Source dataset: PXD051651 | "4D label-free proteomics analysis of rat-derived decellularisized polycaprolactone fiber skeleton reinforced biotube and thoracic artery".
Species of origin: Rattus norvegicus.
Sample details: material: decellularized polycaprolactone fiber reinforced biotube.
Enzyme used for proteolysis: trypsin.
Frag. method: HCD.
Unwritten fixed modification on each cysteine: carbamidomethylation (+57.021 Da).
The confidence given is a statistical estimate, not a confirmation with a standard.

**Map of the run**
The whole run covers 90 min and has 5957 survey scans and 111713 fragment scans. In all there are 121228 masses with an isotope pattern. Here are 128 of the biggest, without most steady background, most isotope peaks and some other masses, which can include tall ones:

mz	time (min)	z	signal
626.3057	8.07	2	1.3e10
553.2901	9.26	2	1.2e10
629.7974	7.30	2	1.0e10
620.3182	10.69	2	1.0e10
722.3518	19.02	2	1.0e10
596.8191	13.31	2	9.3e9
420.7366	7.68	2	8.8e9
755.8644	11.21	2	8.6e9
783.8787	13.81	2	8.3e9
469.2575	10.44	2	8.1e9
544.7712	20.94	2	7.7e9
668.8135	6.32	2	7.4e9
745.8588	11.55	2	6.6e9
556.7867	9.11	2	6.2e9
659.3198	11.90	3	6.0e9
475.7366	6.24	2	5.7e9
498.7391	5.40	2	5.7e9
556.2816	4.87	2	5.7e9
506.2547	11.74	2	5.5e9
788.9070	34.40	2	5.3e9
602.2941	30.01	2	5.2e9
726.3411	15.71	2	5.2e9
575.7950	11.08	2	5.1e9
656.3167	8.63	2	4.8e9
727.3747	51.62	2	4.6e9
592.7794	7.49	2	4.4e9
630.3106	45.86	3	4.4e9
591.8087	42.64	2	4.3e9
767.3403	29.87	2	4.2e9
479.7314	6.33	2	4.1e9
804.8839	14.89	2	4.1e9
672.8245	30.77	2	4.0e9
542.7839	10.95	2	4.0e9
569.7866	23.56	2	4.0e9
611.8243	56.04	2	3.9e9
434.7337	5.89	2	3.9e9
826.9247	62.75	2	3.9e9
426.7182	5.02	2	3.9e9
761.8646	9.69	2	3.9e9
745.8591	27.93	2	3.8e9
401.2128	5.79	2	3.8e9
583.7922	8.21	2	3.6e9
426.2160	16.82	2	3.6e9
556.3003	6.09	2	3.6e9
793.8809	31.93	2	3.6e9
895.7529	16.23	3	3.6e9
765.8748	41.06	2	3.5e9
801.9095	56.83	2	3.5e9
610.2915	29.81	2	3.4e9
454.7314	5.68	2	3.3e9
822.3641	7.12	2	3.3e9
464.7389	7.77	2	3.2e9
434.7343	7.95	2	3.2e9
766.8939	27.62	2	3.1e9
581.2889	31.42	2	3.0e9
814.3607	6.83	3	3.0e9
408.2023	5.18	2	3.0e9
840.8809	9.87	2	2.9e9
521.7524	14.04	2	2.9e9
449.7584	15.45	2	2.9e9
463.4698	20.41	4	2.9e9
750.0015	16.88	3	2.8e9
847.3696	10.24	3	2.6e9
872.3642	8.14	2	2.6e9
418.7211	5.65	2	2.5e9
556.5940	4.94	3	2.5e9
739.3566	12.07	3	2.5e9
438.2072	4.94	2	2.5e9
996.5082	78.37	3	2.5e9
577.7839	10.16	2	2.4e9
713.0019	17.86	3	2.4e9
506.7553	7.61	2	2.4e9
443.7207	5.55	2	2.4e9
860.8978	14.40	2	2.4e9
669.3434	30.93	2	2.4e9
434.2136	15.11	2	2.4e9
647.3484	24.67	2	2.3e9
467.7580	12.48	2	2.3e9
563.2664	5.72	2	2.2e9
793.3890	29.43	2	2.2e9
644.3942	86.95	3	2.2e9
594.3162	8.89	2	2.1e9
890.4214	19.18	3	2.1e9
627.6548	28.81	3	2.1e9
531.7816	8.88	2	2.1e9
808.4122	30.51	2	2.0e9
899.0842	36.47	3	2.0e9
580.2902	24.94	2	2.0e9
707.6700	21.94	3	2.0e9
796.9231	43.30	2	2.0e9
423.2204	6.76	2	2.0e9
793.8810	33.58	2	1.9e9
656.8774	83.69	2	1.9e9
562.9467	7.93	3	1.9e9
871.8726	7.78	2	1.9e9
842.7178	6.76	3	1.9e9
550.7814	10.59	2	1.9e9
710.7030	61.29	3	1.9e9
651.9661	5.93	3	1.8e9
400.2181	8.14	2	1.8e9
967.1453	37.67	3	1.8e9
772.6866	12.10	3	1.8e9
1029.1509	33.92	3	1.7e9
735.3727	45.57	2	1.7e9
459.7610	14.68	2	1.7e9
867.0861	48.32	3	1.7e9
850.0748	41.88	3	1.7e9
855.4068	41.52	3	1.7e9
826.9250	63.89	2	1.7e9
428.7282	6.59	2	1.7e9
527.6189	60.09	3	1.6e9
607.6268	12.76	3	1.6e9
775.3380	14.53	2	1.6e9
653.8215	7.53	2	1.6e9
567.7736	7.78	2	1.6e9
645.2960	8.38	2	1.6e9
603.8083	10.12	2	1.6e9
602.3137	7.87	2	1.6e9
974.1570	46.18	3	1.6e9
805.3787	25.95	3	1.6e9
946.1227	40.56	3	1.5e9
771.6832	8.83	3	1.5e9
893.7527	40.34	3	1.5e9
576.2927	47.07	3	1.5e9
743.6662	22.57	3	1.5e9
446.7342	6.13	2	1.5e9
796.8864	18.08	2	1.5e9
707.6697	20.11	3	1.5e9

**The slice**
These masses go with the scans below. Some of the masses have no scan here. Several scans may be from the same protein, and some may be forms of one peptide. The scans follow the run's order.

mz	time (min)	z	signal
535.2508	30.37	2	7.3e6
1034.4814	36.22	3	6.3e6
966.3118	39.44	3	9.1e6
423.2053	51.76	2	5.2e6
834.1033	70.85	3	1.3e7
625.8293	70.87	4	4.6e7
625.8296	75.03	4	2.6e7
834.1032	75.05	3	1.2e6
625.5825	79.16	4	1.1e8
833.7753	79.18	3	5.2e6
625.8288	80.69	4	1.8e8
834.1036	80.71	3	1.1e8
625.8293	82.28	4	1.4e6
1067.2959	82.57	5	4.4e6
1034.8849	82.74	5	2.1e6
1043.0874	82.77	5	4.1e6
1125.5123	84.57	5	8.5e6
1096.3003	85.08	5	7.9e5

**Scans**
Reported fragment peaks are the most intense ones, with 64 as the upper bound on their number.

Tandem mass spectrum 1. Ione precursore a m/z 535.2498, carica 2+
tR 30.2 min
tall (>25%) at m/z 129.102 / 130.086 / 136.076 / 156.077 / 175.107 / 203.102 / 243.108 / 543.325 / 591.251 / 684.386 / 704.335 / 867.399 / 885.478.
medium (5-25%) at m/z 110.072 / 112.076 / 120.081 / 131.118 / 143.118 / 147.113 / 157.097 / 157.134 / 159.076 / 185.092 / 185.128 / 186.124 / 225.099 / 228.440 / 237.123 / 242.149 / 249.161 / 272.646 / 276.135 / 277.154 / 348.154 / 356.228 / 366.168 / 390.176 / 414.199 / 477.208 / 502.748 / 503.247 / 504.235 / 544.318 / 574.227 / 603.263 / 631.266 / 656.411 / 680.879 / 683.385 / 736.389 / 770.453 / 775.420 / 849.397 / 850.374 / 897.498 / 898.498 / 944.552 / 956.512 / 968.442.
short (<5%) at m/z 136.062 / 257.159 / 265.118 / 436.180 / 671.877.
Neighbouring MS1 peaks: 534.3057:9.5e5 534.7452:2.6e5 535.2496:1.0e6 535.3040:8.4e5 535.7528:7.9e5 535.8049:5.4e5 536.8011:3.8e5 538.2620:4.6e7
Peptide call: TTYLNSFSH
Reliability: 99%
From: Collagen alpha-2(VI) chain (Col6a2, A6JKC0)
Fragment annotation:
- y(1) +H, 156.077
- y(2) +S, 243.108
- y(3) +F, 390.176
- y(4) +S, 477.208
- y(5) +N, 591.251
- y(6) +L, 704.335
- y(7) +Y, 867.399
- y(8) +T, 968.442
- b(2) +TT, 203.102
- b(3) +Y, 366.168
- y(2)-H2O, 225.099
- y(5)-NH3, 574.227
- y(7)-NH3, 850.374
- b(2)-H2O, 185.092
- b(3)-H2O, 348.154
- a(2), 175.107
- internal TY-CO, 237.123
- internal YL-CO, 249.161
- internal TY, 265.118
- internal YL, 277.154
- internal NSFS, 436.180
- imm H, 110.072
- imm F, 120.081
- imm Y, 136.076

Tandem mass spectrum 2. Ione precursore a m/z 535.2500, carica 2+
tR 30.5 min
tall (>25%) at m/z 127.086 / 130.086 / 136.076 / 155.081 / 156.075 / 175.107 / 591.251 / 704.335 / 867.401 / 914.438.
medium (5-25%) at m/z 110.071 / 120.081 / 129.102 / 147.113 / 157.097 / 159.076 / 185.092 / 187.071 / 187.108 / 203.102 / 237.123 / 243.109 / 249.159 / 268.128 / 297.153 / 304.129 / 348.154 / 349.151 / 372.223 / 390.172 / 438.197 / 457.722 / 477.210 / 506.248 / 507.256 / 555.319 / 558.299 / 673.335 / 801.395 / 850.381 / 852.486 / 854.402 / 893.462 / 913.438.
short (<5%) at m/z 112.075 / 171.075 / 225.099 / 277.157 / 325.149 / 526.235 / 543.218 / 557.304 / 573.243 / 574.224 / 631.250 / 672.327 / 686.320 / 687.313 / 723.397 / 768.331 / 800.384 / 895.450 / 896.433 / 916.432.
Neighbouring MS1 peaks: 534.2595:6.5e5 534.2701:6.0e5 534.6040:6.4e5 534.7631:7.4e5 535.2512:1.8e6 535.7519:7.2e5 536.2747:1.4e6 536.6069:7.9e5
Same precursor as scan 1 and at about the same time. The peaks in common include scan 1's b(2), y(1), y(2), y(3), y(4), y(5), y(6) and y(7).
Peptide call: TTYLNSFSH
Reliability: 99%
From: Collagen alpha-2(VI) chain (Col6a2, A6JKC0)
Fragment annotation:
- y(1) +H, 156.075
- y(2) +S, 243.109
- y(3) +F, 390.172
- y(4) +S, 477.210
- y(5) +N, 591.251
- y(6) +L, 704.335
- y(7) +Y, 867.401
- b(2) +TT, 203.102
- b(8), 914.438
- y(2)-H2O, 225.099
- y(5)-H2O, 573.243
- y(5)-NH3, 574.224
- y(6)-H2O, 686.320
- y(6)-NH3, 687.313
- y(7)-NH3, 850.381
- b(2)-H2O, 185.092
- b(3)-H2O, 348.154
- a(2), 175.107
- precursor-H2O²⁺, 526.235
- internal NSF, 349.151
- imm H, 110.071
- imm F, 120.081
- imm Y, 136.076

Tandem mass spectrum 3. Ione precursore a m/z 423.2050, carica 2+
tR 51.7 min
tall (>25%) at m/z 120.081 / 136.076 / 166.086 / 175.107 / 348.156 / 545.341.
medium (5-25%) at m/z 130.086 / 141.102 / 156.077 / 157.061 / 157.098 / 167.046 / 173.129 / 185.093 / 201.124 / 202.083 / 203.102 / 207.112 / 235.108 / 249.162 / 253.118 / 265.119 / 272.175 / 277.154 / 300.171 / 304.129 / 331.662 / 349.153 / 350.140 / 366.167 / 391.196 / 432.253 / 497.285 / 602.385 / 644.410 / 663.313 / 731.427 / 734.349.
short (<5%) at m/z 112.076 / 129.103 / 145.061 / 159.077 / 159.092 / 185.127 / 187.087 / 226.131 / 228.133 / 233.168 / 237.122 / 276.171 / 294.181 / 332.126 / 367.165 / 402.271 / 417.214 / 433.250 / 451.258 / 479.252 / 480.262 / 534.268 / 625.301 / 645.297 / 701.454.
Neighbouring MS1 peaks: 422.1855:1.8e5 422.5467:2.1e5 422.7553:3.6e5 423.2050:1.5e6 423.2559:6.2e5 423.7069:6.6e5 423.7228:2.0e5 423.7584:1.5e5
Against scan 1, the neutral mass is about 224.09 Da lighter. The peaks in common include scan 1's b(2) and b(3). Moved by the same mass: scan 1's y(3) to 166.086 (y(1) here), y(4) to 253.118 (y(2) here), y(5) to 367.165 (y(3) here).
Peptide call: TTYLNSF
Reliability: 95%
From: Collagen alpha-2(VI) chain (Col6a2, A6JKC0)
Fragment annotation:
- y(1) +F, 166.086
- y(2) +S, 253.118
- y(3) +N, 367.165
- b(2) +TT, 203.102
- b(3) +Y, 366.167
- b(4) +L, 479.252
- y(2)-H2O, 235.108
- y(3)-H2O, 349.153
- y(3)-NH3, 350.140
- y(5)-H2O, 625.301
- b(2)-H2O, 185.093
- b(3)-H2O, 348.156
- a(2), 175.107
- a(4), 451.258
- internal NS, 202.083
- internal LN, 228.133
- internal TY-CO, 237.122
- internal YL-CO, 249.162
- internal TY, 265.119
- internal YL, 277.154
- internal YLN, 391.196
- imm F, 120.081
- imm Y, 136.076

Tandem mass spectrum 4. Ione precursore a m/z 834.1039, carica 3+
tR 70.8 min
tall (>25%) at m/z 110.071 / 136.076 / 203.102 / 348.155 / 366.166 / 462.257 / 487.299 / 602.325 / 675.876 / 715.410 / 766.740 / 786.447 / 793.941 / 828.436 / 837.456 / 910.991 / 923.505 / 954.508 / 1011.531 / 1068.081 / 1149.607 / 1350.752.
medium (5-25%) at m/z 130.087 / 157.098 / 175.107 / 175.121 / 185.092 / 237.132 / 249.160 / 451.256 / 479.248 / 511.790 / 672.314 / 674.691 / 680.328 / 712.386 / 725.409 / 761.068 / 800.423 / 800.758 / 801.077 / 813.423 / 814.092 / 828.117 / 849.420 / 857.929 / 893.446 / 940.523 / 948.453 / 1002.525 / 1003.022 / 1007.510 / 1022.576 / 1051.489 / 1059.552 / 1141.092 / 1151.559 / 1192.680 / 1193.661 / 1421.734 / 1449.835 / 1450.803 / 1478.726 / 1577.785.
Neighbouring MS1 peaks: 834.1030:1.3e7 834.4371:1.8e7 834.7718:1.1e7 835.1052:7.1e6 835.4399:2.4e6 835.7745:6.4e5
Relative to scan 3, the neutral mass is about 1654.89 Da heavier. Recurring here: scan 3's b(2), b(3) and b(4).
Peptide call: TTYLNSFSHVGTGIVHAIN[Deamidated]NVVR
Reliability: 98%
From: Collagen alpha-2(VI) chain (Col6a2, A6JKC0)
Fragment annotation:
- y(1) +R, 175.121
- y(4) +NVV, 487.299
- y(5) +N[Deamidated], 602.325
- y(6) +I, 715.410
- y(7) +A, 786.447
- y(8) +H, 923.505
- y(8)²⁺, 462.257
- y(9) +V, 1022.576
- y(9)²⁺, 511.790
- y(11) +GI, 1192.680
- y(13) +GT, 1350.752
- y(13)²⁺, 675.876
- y(14) +V, 1449.835
- y(14)²⁺, 725.409
- y(15)²⁺ +H, 793.941
- y(16)²⁺ +S, 837.456
- y(17)²⁺ +F, 910.991
- y(18)²⁺ +S, 954.508
- y(19)²⁺ +N, 1011.531
- y(20)²⁺ +L, 1068.081
- y(20)³⁺, 712.386
- y(21)²⁺ +Y, 1149.607
- y(21)³⁺, 766.740
- y(22)³⁺ +T, 800.423
- b(2) +TT, 203.102
- b(3) +Y, 366.166
- b(4) +L, 479.248
- b(6) +NS, 680.328
- b(9) +FSH, 1051.489
- b(14), 1478.726
- b(15) +V, 1577.785
- b(16)²⁺ +H, 857.929
- b(17)²⁺ +A, 893.446
- b(19)²⁺ +IN[Deamidated], 1007.510
- y(19)-H2O²⁺, 1002.525
- y(19)-NH3²⁺, 1003.022
- y(20)-NH3²⁺, 1059.552
- y(21)-NH3²⁺, 1141.092
- b(2)-H2O, 185.092
- b(3)-H2O, 348.155
- b(16)-NH3²⁺, 849.420
- a(2), 175.107
- a(4), 451.256
- precursor-NH3³⁺, 828.436
- internal VG, 157.098
- internal HV, 237.132
- imm H, 110.071
- imm Y, 136.076
- y(22)³⁺ M+1, 800.758

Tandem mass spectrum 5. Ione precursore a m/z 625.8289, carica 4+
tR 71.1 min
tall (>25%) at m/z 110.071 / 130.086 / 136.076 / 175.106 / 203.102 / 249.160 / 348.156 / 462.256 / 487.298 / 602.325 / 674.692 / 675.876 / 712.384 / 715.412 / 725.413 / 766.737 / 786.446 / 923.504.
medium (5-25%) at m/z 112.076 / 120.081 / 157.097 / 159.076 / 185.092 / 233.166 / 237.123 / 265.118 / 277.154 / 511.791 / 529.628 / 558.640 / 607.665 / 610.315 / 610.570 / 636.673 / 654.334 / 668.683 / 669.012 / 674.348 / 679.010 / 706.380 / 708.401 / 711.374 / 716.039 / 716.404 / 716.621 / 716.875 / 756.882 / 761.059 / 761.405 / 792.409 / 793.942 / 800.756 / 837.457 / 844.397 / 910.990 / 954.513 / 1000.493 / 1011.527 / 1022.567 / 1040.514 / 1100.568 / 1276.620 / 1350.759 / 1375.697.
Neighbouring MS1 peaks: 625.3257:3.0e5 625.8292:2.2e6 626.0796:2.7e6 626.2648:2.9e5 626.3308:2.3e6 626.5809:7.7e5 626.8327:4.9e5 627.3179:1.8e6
Same neutral mass as scan 4, at another charge and at about the same time. Shared peaks include that scan's y(14)²⁺, y(15)²⁺, y(16)²⁺, y(17)²⁺, y(18)²⁺, y(19)²⁺, y(20)³⁺ and y(21)³⁺.
Peptide call: TTYLNSFSHVGTGIVHAIN[Deamidated]NVVR
Reliability: 95%
From: Collagen alpha-2(VI) chain (Col6a2, A6JKC0)
Fragment annotation:
- y(4), 487.298
- y(5) +N[Deamidated], 602.325
- y(6) +I, 715.412
- y(7) +A, 786.446
- y(8) +H, 923.504
- y(8)²⁺, 462.256
- y(9) +V, 1022.567
- y(9)²⁺, 511.791
- y(13), 1350.759
- y(13)²⁺, 675.876
- y(14)²⁺ +V, 725.413
- y(15)²⁺ +H, 793.942
- y(15)³⁺, 529.628
- y(16)²⁺ +S, 837.457
- y(16)³⁺, 558.640
- y(17)²⁺ +F, 910.990
- y(17)³⁺, 607.665
- y(18)²⁺ +S, 954.513
- y(18)³⁺, 636.673
- y(19)²⁺ +N, 1011.527
- y(19)³⁺, 674.692
- y(20)³⁺ +L, 712.384
- y(21)³⁺ +Y, 766.737
- b(2) +TT, 203.102
- y(14)-H2O²⁺, 716.404
- b(2)-H2O, 185.092
- b(3)-H2O, 348.156
- a(2), 175.106
- internal VG, 157.097
- internal GT, 159.076
- internal TY-CO, 237.123
- internal YL-CO, 249.160
- internal TY, 265.118
- internal YL, 277.154
- imm H, 110.071
- imm F, 120.081
- imm Y, 136.076

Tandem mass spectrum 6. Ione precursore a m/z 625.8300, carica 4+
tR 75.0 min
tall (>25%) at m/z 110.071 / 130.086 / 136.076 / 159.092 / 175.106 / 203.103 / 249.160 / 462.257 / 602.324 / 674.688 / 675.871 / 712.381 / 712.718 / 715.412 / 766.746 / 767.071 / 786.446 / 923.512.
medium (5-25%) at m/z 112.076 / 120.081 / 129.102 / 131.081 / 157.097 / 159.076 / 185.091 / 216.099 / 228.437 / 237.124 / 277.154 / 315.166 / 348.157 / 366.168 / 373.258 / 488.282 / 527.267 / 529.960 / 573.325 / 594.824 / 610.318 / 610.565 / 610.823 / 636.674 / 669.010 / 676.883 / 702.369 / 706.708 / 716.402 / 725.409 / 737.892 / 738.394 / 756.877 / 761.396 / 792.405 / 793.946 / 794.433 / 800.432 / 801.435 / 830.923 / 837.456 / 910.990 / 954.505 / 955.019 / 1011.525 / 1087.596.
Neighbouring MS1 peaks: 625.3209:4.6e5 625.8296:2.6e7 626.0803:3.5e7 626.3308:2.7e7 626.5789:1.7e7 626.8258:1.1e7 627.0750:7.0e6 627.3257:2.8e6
The same neutral mass as scan 4, in a different charge state, but 4 min later. A modification may sit on another residue here, which would move the fragments between the two sites. Shared peaks include scan 4's y(15)²⁺, y(16)²⁺, y(17)²⁺, y(18)²⁺, y(19)²⁺, y(20)³⁺, y(21)³⁺ and y(22)³⁺.
Peptide call: TTYLNSFSHVGTGIVHAINN[Deamidated]VVR
Reliability: 95%
From: Collagen alpha-2(VI) chain (Col6a2, A6JKC0)
Fragment annotation:
- y(3) +VVR, 373.258
- y(4) +N[Deamidated], 488.282
- y(5) +N, 602.324
- y(6) +I, 715.412
- y(7) +A, 786.446
- y(8) +H, 923.512
- y(8)²⁺, 462.257
- y(13)²⁺, 675.871
- y(14)²⁺ +V, 725.409
- y(15)²⁺ +H, 793.946
- y(16)²⁺ +S, 837.456
- y(17)²⁺ +F, 910.990
- y(18)²⁺ +S, 954.505
- y(18)³⁺, 636.674
- y(19)²⁺ +N, 1011.525
- y(19)³⁺, 674.688
- y(20)³⁺ +L, 712.381
- y(21)³⁺ +Y, 766.746
- y(22)³⁺ +T, 800.432
- b(2) +TT, 203.103
- b(3) +Y, 366.168
- y(14)-H2O²⁺, 716.402
- b(2)-H2O, 185.091
- b(3)-H2O, 348.157
- a(2), 175.106
- internal VG-CO, 129.102
- internal GT-CO, 131.081
- internal VG, 157.097
- internal GT, 159.076
- internal GTG, 216.099
- internal YL-CO, 249.160
- internal YL, 277.154
- internal LNS, 315.166
- imm H, 110.071
- imm F, 120.081
- imm Y, 136.076
- y(20)³⁺ M+1, 712.718

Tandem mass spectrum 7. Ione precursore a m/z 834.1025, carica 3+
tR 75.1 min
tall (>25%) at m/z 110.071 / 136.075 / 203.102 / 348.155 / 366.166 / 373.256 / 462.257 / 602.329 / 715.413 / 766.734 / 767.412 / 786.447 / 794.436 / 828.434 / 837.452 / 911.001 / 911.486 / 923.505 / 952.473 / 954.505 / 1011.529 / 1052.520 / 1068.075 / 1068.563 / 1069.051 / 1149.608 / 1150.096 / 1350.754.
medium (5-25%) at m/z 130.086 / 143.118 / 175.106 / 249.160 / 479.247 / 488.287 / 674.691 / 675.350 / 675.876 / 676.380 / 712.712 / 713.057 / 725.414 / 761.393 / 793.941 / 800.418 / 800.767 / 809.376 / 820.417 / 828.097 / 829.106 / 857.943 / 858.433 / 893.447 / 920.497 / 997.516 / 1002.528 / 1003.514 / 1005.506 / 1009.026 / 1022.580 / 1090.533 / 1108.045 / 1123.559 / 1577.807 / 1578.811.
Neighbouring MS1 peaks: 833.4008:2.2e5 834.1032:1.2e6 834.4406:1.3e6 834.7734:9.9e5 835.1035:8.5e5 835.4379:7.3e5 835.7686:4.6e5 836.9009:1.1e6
Same neutral mass as scan 5, in a different charge state, but 4 min later. A modification may sit on another residue here, which would move the fragments between the two sites. The peaks in common include that scan's y(13)²⁺, y(14)²⁺, y(15)²⁺, y(16)²⁺, y(17)²⁺, y(18)²⁺, y(19)²⁺ and y(21)³⁺.
Peptide call: TTYLNSFSHVGTGIVHAINN[Deamidated]VVR
Reliability: 98%
From: Collagen alpha-2(VI) chain (Col6a2, A6JKC0)
Fragment annotation:
- y(3) +VVR, 373.256
- y(4) +N[Deamidated], 488.287
- y(5) +N, 602.329
- y(6) +I, 715.413
- y(7) +A, 786.447
- y(8) +H, 923.505
- y(8)²⁺, 462.257
- y(9) +V, 1022.580
- y(13), 1350.754
- y(13)²⁺, 675.876
- y(14)²⁺ +V, 725.414
- y(15)²⁺ +H, 793.941
- y(16)²⁺ +S, 837.452
- y(17)²⁺ +F, 911.001
- y(18)²⁺ +S, 954.505
- y(19)²⁺ +N, 1011.529
- y(20)²⁺ +L, 1068.075
- y(21)²⁺ +Y, 1149.608
- y(21)³⁺, 766.734
- y(22)³⁺ +T, 800.418
- b(2) +TT, 203.102
- b(3) +Y, 366.166
- b(4) +L, 479.247
- b(15), 1577.807
- b(16)²⁺ +H, 857.943
- b(17)²⁺ +A, 893.447
- y(19)-H2O²⁺, 1002.528
- b(3)-H2O, 348.155
- b(7)-H2O, 809.376
- a(2), 175.106
- precursor-H2O³⁺, 828.097
- precursor-NH3³⁺, 828.434
- imm H, 110.071
- imm Y, 136.075
- y(13)²⁺ M+1, 676.380
- b(15) M+1, 1578.811

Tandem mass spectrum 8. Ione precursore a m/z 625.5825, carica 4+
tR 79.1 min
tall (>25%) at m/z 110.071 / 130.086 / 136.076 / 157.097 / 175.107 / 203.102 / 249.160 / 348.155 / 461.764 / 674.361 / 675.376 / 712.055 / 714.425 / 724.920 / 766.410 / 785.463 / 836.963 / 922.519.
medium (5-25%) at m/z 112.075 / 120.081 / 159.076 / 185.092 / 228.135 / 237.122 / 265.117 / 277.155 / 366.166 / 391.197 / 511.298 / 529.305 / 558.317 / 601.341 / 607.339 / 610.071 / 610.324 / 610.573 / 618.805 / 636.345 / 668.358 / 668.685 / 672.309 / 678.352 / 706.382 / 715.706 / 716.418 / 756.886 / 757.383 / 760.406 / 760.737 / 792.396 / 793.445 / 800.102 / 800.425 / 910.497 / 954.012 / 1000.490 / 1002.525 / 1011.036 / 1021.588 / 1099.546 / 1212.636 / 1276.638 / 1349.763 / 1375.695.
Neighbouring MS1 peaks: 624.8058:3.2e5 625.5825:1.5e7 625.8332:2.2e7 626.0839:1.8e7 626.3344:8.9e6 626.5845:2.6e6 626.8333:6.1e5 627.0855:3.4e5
Compared with scan 7, the neutral mass is about 0.98 Da lighter. The peaks in common include that scan's b(2) and b(3). Shifted by that mass, divided by the ion's charge: scan 7's y(5) to 601.341, y(6) to 714.425, y(7) to 785.463, y(8) to 922.519, y(8)²⁺ to 461.764.
Peptide call: TTYLNSFSHVGTGIVHAINNVVR
Reliability: 99%
From: Collagen alpha-2(VI) chain (Col6a2, A6JKC0)
Fragment annotation:
- y(5), 601.341
- y(6) +I, 714.425
- y(7) +A, 785.463
- y(8) +H, 922.519
- y(8)²⁺, 461.764
- y(9) +V, 1021.588
- y(9)²⁺, 511.298
- y(13), 1349.763
- y(14)²⁺ +V, 724.920
- y(15)²⁺ +H, 793.445
- y(15)³⁺, 529.305
- y(16)²⁺ +S, 836.963
- y(16)³⁺, 558.317
- y(17)²⁺ +F, 910.497
- y(17)³⁺, 607.339
- y(18)²⁺ +S, 954.012
- y(18)³⁺, 636.345
- y(19)²⁺ +N, 1011.036
- y(19)³⁺, 674.361
- y(20)³⁺ +L, 712.055
- y(21)³⁺ +Y, 766.410
- b(2) +TT, 203.102
- b(3) +Y, 366.166
- y(19)-NH3²⁺, 1002.525
- b(2)-H2O, 185.092
- b(3)-H2O, 348.155
- a(2), 175.107
- internal VG, 157.097
- internal GT, 159.076
- internal LN, 228.135
- internal TY-CO, 237.122
- internal YL-CO, 249.160
- internal TY, 265.117
- internal YL, 277.155
- internal YLN, 391.197
- imm H, 110.071
- imm F, 120.081
- imm Y, 136.076

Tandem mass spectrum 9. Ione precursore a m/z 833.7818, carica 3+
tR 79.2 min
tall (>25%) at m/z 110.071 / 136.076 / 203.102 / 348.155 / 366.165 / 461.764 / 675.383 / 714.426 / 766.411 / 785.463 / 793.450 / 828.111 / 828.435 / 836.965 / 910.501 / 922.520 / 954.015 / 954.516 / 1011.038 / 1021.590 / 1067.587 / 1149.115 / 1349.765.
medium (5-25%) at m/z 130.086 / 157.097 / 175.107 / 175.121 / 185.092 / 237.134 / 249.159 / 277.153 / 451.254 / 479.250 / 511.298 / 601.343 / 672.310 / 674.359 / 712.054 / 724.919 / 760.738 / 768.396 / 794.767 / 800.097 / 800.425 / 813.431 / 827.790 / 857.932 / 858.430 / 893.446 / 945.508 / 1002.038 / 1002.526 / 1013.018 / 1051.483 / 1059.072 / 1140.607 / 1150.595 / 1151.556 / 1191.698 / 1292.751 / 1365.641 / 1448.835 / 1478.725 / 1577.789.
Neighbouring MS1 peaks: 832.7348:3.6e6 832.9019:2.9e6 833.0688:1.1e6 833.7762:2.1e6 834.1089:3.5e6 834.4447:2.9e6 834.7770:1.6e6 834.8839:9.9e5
The same neutral mass as scan 8, in a different charge state and at about the same time. Shared peaks include that scan's y(14)²⁺, y(15)²⁺, y(16)²⁺, y(17)²⁺, y(18)²⁺, y(19)²⁺, y(20)³⁺ and y(21)³⁺.
Peptide call: TTYLNSFSHVGTGIVHAINNVVR
Reliability: 90%
From: Collagen alpha-2(VI) chain (Col6a2, A6JKC0)
Fragment annotation:
- y(1) +R, 175.121
- y(5), 601.343
- y(6) +I, 714.426
- y(7) +A, 785.463
- y(8) +H, 922.520
- y(8)²⁺, 461.764
- y(9) +V, 1021.590
- y(9)²⁺, 511.298
- y(11) +GI, 1191.698
- y(12) +T, 1292.751
- y(13) +G, 1349.765
- y(13)²⁺, 675.383
- y(14) +V, 1448.835
- y(14)²⁺, 724.919
- y(15)²⁺ +H, 793.450
- y(16)²⁺ +S, 836.965
- y(17)²⁺ +F, 910.501
- y(18)²⁺ +S, 954.015
- y(19)²⁺ +N, 1011.038
- y(20)²⁺ +L, 1067.587
- y(20)³⁺, 712.054
- y(21)²⁺ +Y, 1149.115
- y(21)³⁺, 766.411
- y(22)³⁺ +T, 800.097
- b(2) +TT, 203.102
- b(3) +Y, 366.165
- b(4) +L, 479.250
- b(9), 1051.483
- b(13), 1365.641
- b(14) +I, 1478.725
- b(15) +V, 1577.789
- b(16)²⁺ +H, 857.932
- b(17)²⁺ +A, 893.446
- y(18)-NH3²⁺, 945.508
- y(19)-H2O²⁺, 1002.038
- y(19)-NH3²⁺, 1002.526
- y(20)-NH3²⁺, 1059.072
- y(21)-NH3²⁺, 1140.607
- b(2)-H2O, 185.092
- b(3)-H2O, 348.155
- a(2), 175.107
- a(4), 451.254
- internal VG, 157.097
- internal HV, 237.134
- internal YL-CO, 249.159
- internal YL, 277.153
- imm H, 110.071
- imm Y, 136.076
- y(22)³⁺ M+1, 800.425
- b(16)²⁺ M+1, 858.430
- y(18)²⁺ M+1, 954.516

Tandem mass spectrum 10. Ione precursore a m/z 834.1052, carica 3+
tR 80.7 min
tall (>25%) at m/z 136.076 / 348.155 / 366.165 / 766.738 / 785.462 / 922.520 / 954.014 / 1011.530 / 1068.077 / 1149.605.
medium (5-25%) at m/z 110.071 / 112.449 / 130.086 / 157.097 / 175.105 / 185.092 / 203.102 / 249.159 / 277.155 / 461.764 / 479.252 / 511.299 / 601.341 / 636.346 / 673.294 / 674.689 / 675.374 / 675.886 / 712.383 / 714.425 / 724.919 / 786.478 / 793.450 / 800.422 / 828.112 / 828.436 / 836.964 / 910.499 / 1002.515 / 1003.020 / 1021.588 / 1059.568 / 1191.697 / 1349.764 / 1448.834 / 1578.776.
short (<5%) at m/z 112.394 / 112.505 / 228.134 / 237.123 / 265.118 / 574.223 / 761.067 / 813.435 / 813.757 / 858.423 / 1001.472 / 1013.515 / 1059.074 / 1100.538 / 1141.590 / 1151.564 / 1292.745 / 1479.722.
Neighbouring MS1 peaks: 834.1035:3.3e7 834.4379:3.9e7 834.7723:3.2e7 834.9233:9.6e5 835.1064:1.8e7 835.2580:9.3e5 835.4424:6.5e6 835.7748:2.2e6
The same neutral mass as scan 6, at another charge, but 6 min later. A modification may sit on another residue here, which would move the fragments between the two sites. The peaks in common include that scan's b(2), b(3), y(19)²⁺, y(20)³⁺, y(21)³⁺ and y(22)³⁺.
Peptide call: TTYLN[Deamidated]SFSHVGTGIVHAINNVVR
Reliability: 99%
From: Collagen alpha-2(VI) chain (Col6a2, A6JKC0)
Fragment annotation:
- y(5), 601.341
- y(6) +I, 714.425
- y(7) +A, 785.462
- y(8) +H, 922.520
- y(8)²⁺, 461.764
- y(9) +V, 1021.588
- y(9)²⁺, 511.299
- y(11) +GI, 1191.697
- y(12) +T, 1292.745
- y(13) +G, 1349.764
- y(14) +V, 1448.834
- y(14)²⁺, 724.919
- y(15)²⁺ +H, 793.450
- y(16)²⁺ +S, 836.964
- y(17)²⁺ +F, 910.499
- y(18)²⁺ +S, 954.014
- y(19)²⁺ +N[Deamidated], 1011.530
- y(20)²⁺ +L, 1068.077
- y(20)³⁺, 712.383
- y(21)²⁺ +Y, 1149.605
- y(21)³⁺, 766.738
- y(22)³⁺ +T, 800.422
- b(2) +TT, 203.102
- b(3) +Y, 366.165
- b(4) +L, 479.252
- b(14), 1479.722
- b(15) +V, 1578.776
- b(16)²⁺ +H, 858.423
- y(19)-H2O²⁺, 1002.515
- y(19)-NH3²⁺, 1003.020
- y(20)-H2O²⁺, 1059.074
- b(2)-H2O, 185.092
- b(3)-H2O, 348.155
- a(2), 175.105
- internal VG, 157.097
- internal IN, 228.134
- internal TY-CO, 237.123
- internal YL-CO, 249.159
- internal TY, 265.118
- internal YL, 277.155
- imm H, 110.071
- imm Y, 136.076
- y(20)-H2O²⁺ M+1, 1059.568

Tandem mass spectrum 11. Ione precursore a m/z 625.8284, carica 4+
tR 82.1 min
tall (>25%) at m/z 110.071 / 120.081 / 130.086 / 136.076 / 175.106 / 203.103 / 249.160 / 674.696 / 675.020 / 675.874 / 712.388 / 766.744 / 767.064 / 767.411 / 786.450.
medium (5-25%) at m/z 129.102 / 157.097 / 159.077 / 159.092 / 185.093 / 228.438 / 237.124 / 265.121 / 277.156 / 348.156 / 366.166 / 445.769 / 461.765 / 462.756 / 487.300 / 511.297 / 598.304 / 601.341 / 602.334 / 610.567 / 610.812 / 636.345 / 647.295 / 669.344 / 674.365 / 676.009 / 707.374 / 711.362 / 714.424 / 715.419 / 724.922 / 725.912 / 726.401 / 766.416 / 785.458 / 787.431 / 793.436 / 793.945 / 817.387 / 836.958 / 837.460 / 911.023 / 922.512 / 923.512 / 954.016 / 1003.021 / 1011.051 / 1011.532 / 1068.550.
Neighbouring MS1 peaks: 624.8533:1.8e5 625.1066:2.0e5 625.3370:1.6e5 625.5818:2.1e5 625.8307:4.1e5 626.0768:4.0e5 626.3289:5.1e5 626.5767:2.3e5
The same neutral mass as scan 7, at another charge, but 7 min later. A modification may sit on another residue here, which would move the fragments between the two sites. The peaks in common include scan 7's b(2), b(3), y(19)²⁺ and y(21)³⁺.
Peptide call: TTYLN[Deamidated]SFSHVGTGIVHAINNVVR
Reliability: 90%
From: Collagen alpha-2(VI) chain (Col6a2, A6JKC0)
Fragment annotation:
- y(4), 487.300
- y(5) +N, 601.341
- y(6) +I, 714.424
- y(7) +A, 785.458
- y(8) +H, 922.512
- y(8)²⁺, 461.765
- y(9)²⁺ +V, 511.297
- y(14)²⁺, 724.922
- y(16)²⁺ +SH, 836.958
- y(18)²⁺ +SF, 954.016
- y(18)³⁺, 636.345
- y(19)²⁺ +N[Deamidated], 1011.532
- y(19)³⁺, 674.696
- y(20)³⁺ +L, 712.388
- y(21)³⁺ +Y, 766.744
- b(2) +TT, 203.103
- b(3) +Y, 366.166
- y(19)-NH3²⁺, 1003.021
- b(2)-H2O, 185.093
- b(3)-H2O, 348.156
- a(2), 175.106
- internal VG-CO, 129.102
- internal VG, 157.097
- internal GT, 159.077
- internal YL-CO, 249.160
- internal YL, 277.156
- imm H, 110.071
- imm F, 120.081
- imm Y, 136.076
- y(16)²⁺ M+1, 837.460

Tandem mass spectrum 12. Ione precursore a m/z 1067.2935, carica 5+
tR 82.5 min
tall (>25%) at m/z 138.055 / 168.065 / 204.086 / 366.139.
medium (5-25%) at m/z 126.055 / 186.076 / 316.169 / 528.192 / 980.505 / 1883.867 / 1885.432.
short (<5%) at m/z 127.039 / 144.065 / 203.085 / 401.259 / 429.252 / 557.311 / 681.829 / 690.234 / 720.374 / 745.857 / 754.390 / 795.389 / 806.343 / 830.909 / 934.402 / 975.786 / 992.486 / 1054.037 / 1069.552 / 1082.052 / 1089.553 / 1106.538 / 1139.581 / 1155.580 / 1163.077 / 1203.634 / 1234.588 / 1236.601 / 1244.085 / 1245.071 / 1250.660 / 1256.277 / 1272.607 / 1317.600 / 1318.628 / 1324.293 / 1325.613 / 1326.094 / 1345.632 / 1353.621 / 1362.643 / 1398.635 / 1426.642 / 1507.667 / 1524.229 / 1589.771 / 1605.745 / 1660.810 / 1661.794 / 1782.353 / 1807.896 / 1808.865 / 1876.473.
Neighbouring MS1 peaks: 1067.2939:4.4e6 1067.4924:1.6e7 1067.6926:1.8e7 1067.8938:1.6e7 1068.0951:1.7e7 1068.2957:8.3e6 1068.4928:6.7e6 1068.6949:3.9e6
Peptide call: unidentified

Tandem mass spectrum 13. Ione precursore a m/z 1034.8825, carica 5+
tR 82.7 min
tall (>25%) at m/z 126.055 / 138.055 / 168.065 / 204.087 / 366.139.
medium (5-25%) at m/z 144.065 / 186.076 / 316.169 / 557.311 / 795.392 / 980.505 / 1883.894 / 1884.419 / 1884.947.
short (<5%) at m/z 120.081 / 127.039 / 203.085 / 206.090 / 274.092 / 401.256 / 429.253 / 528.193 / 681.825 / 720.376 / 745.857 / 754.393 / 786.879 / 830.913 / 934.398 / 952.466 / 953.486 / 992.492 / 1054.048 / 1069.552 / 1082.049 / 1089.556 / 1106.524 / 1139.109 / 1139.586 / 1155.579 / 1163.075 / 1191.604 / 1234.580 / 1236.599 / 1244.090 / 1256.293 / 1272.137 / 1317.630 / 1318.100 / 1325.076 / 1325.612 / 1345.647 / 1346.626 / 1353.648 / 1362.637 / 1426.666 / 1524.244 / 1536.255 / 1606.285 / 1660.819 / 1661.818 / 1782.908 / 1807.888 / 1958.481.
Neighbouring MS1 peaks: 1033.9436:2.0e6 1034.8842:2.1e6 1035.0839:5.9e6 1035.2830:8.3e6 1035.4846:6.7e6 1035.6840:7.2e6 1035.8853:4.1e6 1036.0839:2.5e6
Peptide call: not identified

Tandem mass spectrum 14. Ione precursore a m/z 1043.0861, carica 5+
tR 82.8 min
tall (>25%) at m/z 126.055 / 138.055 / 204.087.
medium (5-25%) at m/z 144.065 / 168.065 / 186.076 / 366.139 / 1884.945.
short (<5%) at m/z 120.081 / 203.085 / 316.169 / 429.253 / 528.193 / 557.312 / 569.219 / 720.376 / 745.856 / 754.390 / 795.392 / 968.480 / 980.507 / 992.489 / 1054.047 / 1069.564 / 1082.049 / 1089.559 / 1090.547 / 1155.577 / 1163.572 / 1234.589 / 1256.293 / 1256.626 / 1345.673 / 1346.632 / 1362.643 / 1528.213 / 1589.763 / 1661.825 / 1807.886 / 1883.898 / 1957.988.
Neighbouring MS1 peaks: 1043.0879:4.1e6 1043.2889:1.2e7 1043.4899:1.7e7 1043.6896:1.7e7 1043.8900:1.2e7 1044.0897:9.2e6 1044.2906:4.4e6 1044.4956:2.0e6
Peptide call: unknown

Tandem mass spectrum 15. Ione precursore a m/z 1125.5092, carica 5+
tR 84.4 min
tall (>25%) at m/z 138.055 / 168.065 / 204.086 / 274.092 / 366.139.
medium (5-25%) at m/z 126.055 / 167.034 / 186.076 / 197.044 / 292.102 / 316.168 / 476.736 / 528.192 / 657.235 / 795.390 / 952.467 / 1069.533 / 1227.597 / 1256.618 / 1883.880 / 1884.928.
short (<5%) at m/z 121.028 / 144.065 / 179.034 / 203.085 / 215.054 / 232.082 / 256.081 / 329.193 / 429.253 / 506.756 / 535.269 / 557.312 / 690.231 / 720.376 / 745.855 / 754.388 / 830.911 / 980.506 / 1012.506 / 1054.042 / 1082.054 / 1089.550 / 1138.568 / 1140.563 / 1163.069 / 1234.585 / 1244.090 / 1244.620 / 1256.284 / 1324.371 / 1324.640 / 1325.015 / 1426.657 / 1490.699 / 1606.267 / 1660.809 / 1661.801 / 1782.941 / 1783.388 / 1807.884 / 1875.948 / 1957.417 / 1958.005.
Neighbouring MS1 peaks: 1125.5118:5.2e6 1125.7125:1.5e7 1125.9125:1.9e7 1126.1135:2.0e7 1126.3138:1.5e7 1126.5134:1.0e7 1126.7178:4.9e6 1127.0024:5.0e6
Peptide call: no peptide assigned

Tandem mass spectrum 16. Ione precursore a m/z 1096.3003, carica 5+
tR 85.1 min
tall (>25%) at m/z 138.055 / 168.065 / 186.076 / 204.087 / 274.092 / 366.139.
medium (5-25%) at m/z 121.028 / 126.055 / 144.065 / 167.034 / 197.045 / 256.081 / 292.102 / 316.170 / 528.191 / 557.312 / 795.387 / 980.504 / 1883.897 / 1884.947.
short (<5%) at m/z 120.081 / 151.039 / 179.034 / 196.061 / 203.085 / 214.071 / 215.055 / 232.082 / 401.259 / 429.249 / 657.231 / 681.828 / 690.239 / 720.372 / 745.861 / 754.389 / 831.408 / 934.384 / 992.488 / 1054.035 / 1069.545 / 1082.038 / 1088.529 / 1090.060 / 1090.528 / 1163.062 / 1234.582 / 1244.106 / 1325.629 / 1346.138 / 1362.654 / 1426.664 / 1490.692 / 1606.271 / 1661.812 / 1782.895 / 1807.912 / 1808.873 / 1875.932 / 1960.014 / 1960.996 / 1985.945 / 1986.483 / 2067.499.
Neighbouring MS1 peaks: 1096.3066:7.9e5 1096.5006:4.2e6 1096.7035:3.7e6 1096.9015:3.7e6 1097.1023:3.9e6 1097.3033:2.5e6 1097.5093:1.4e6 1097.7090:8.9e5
Peptide call: not identified

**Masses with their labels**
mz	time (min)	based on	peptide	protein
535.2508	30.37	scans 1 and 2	TTYLNSFSH	Col6a2
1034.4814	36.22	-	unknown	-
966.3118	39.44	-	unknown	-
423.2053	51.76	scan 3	TTYLNSF	Col6a2
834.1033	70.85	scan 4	TTYLNSFSHVGTGIVHAIN[Deamidated]NVVR	Col6a2
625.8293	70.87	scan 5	TTYLNSFSHVGTGIVHAIN[Deamidated]NVVR	Col6a2
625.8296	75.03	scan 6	TTYLNSFSHVGTGIVHAINN[Deamidated]VVR	Col6a2
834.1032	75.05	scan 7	TTYLNSFSHVGTGIVHAINN[Deamidated]VVR	Col6a2
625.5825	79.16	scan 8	TTYLNSFSHVGTGIVHAINNVVR	Col6a2
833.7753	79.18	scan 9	TTYLNSFSHVGTGIVHAINNVVR	Col6a2
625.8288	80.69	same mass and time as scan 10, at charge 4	TTYLN[Deamidated]SFSHVGTGIVHAINNVVR	Col6a2
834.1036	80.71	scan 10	TTYLN[Deamidated]SFSHVGTGIVHAINNVVR	Col6a2
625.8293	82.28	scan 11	TTYLN[Deamidated]SFSHVGTGIVHAINNVVR	Col6a2
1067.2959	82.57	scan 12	unknown	-
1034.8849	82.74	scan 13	unknown	-
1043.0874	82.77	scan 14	unknown	-
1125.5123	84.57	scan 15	unknown	-
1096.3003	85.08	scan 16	unknown	-

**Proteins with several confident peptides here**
- Scans 1, 2, 3, 4, 5, 6, 7, 8, 9, 10 and 11: 3 peptides of Collagen alpha-2(VI) chain (Col6a2, A6JKC0). These scans cover residues 916-938 of its 1027 residues.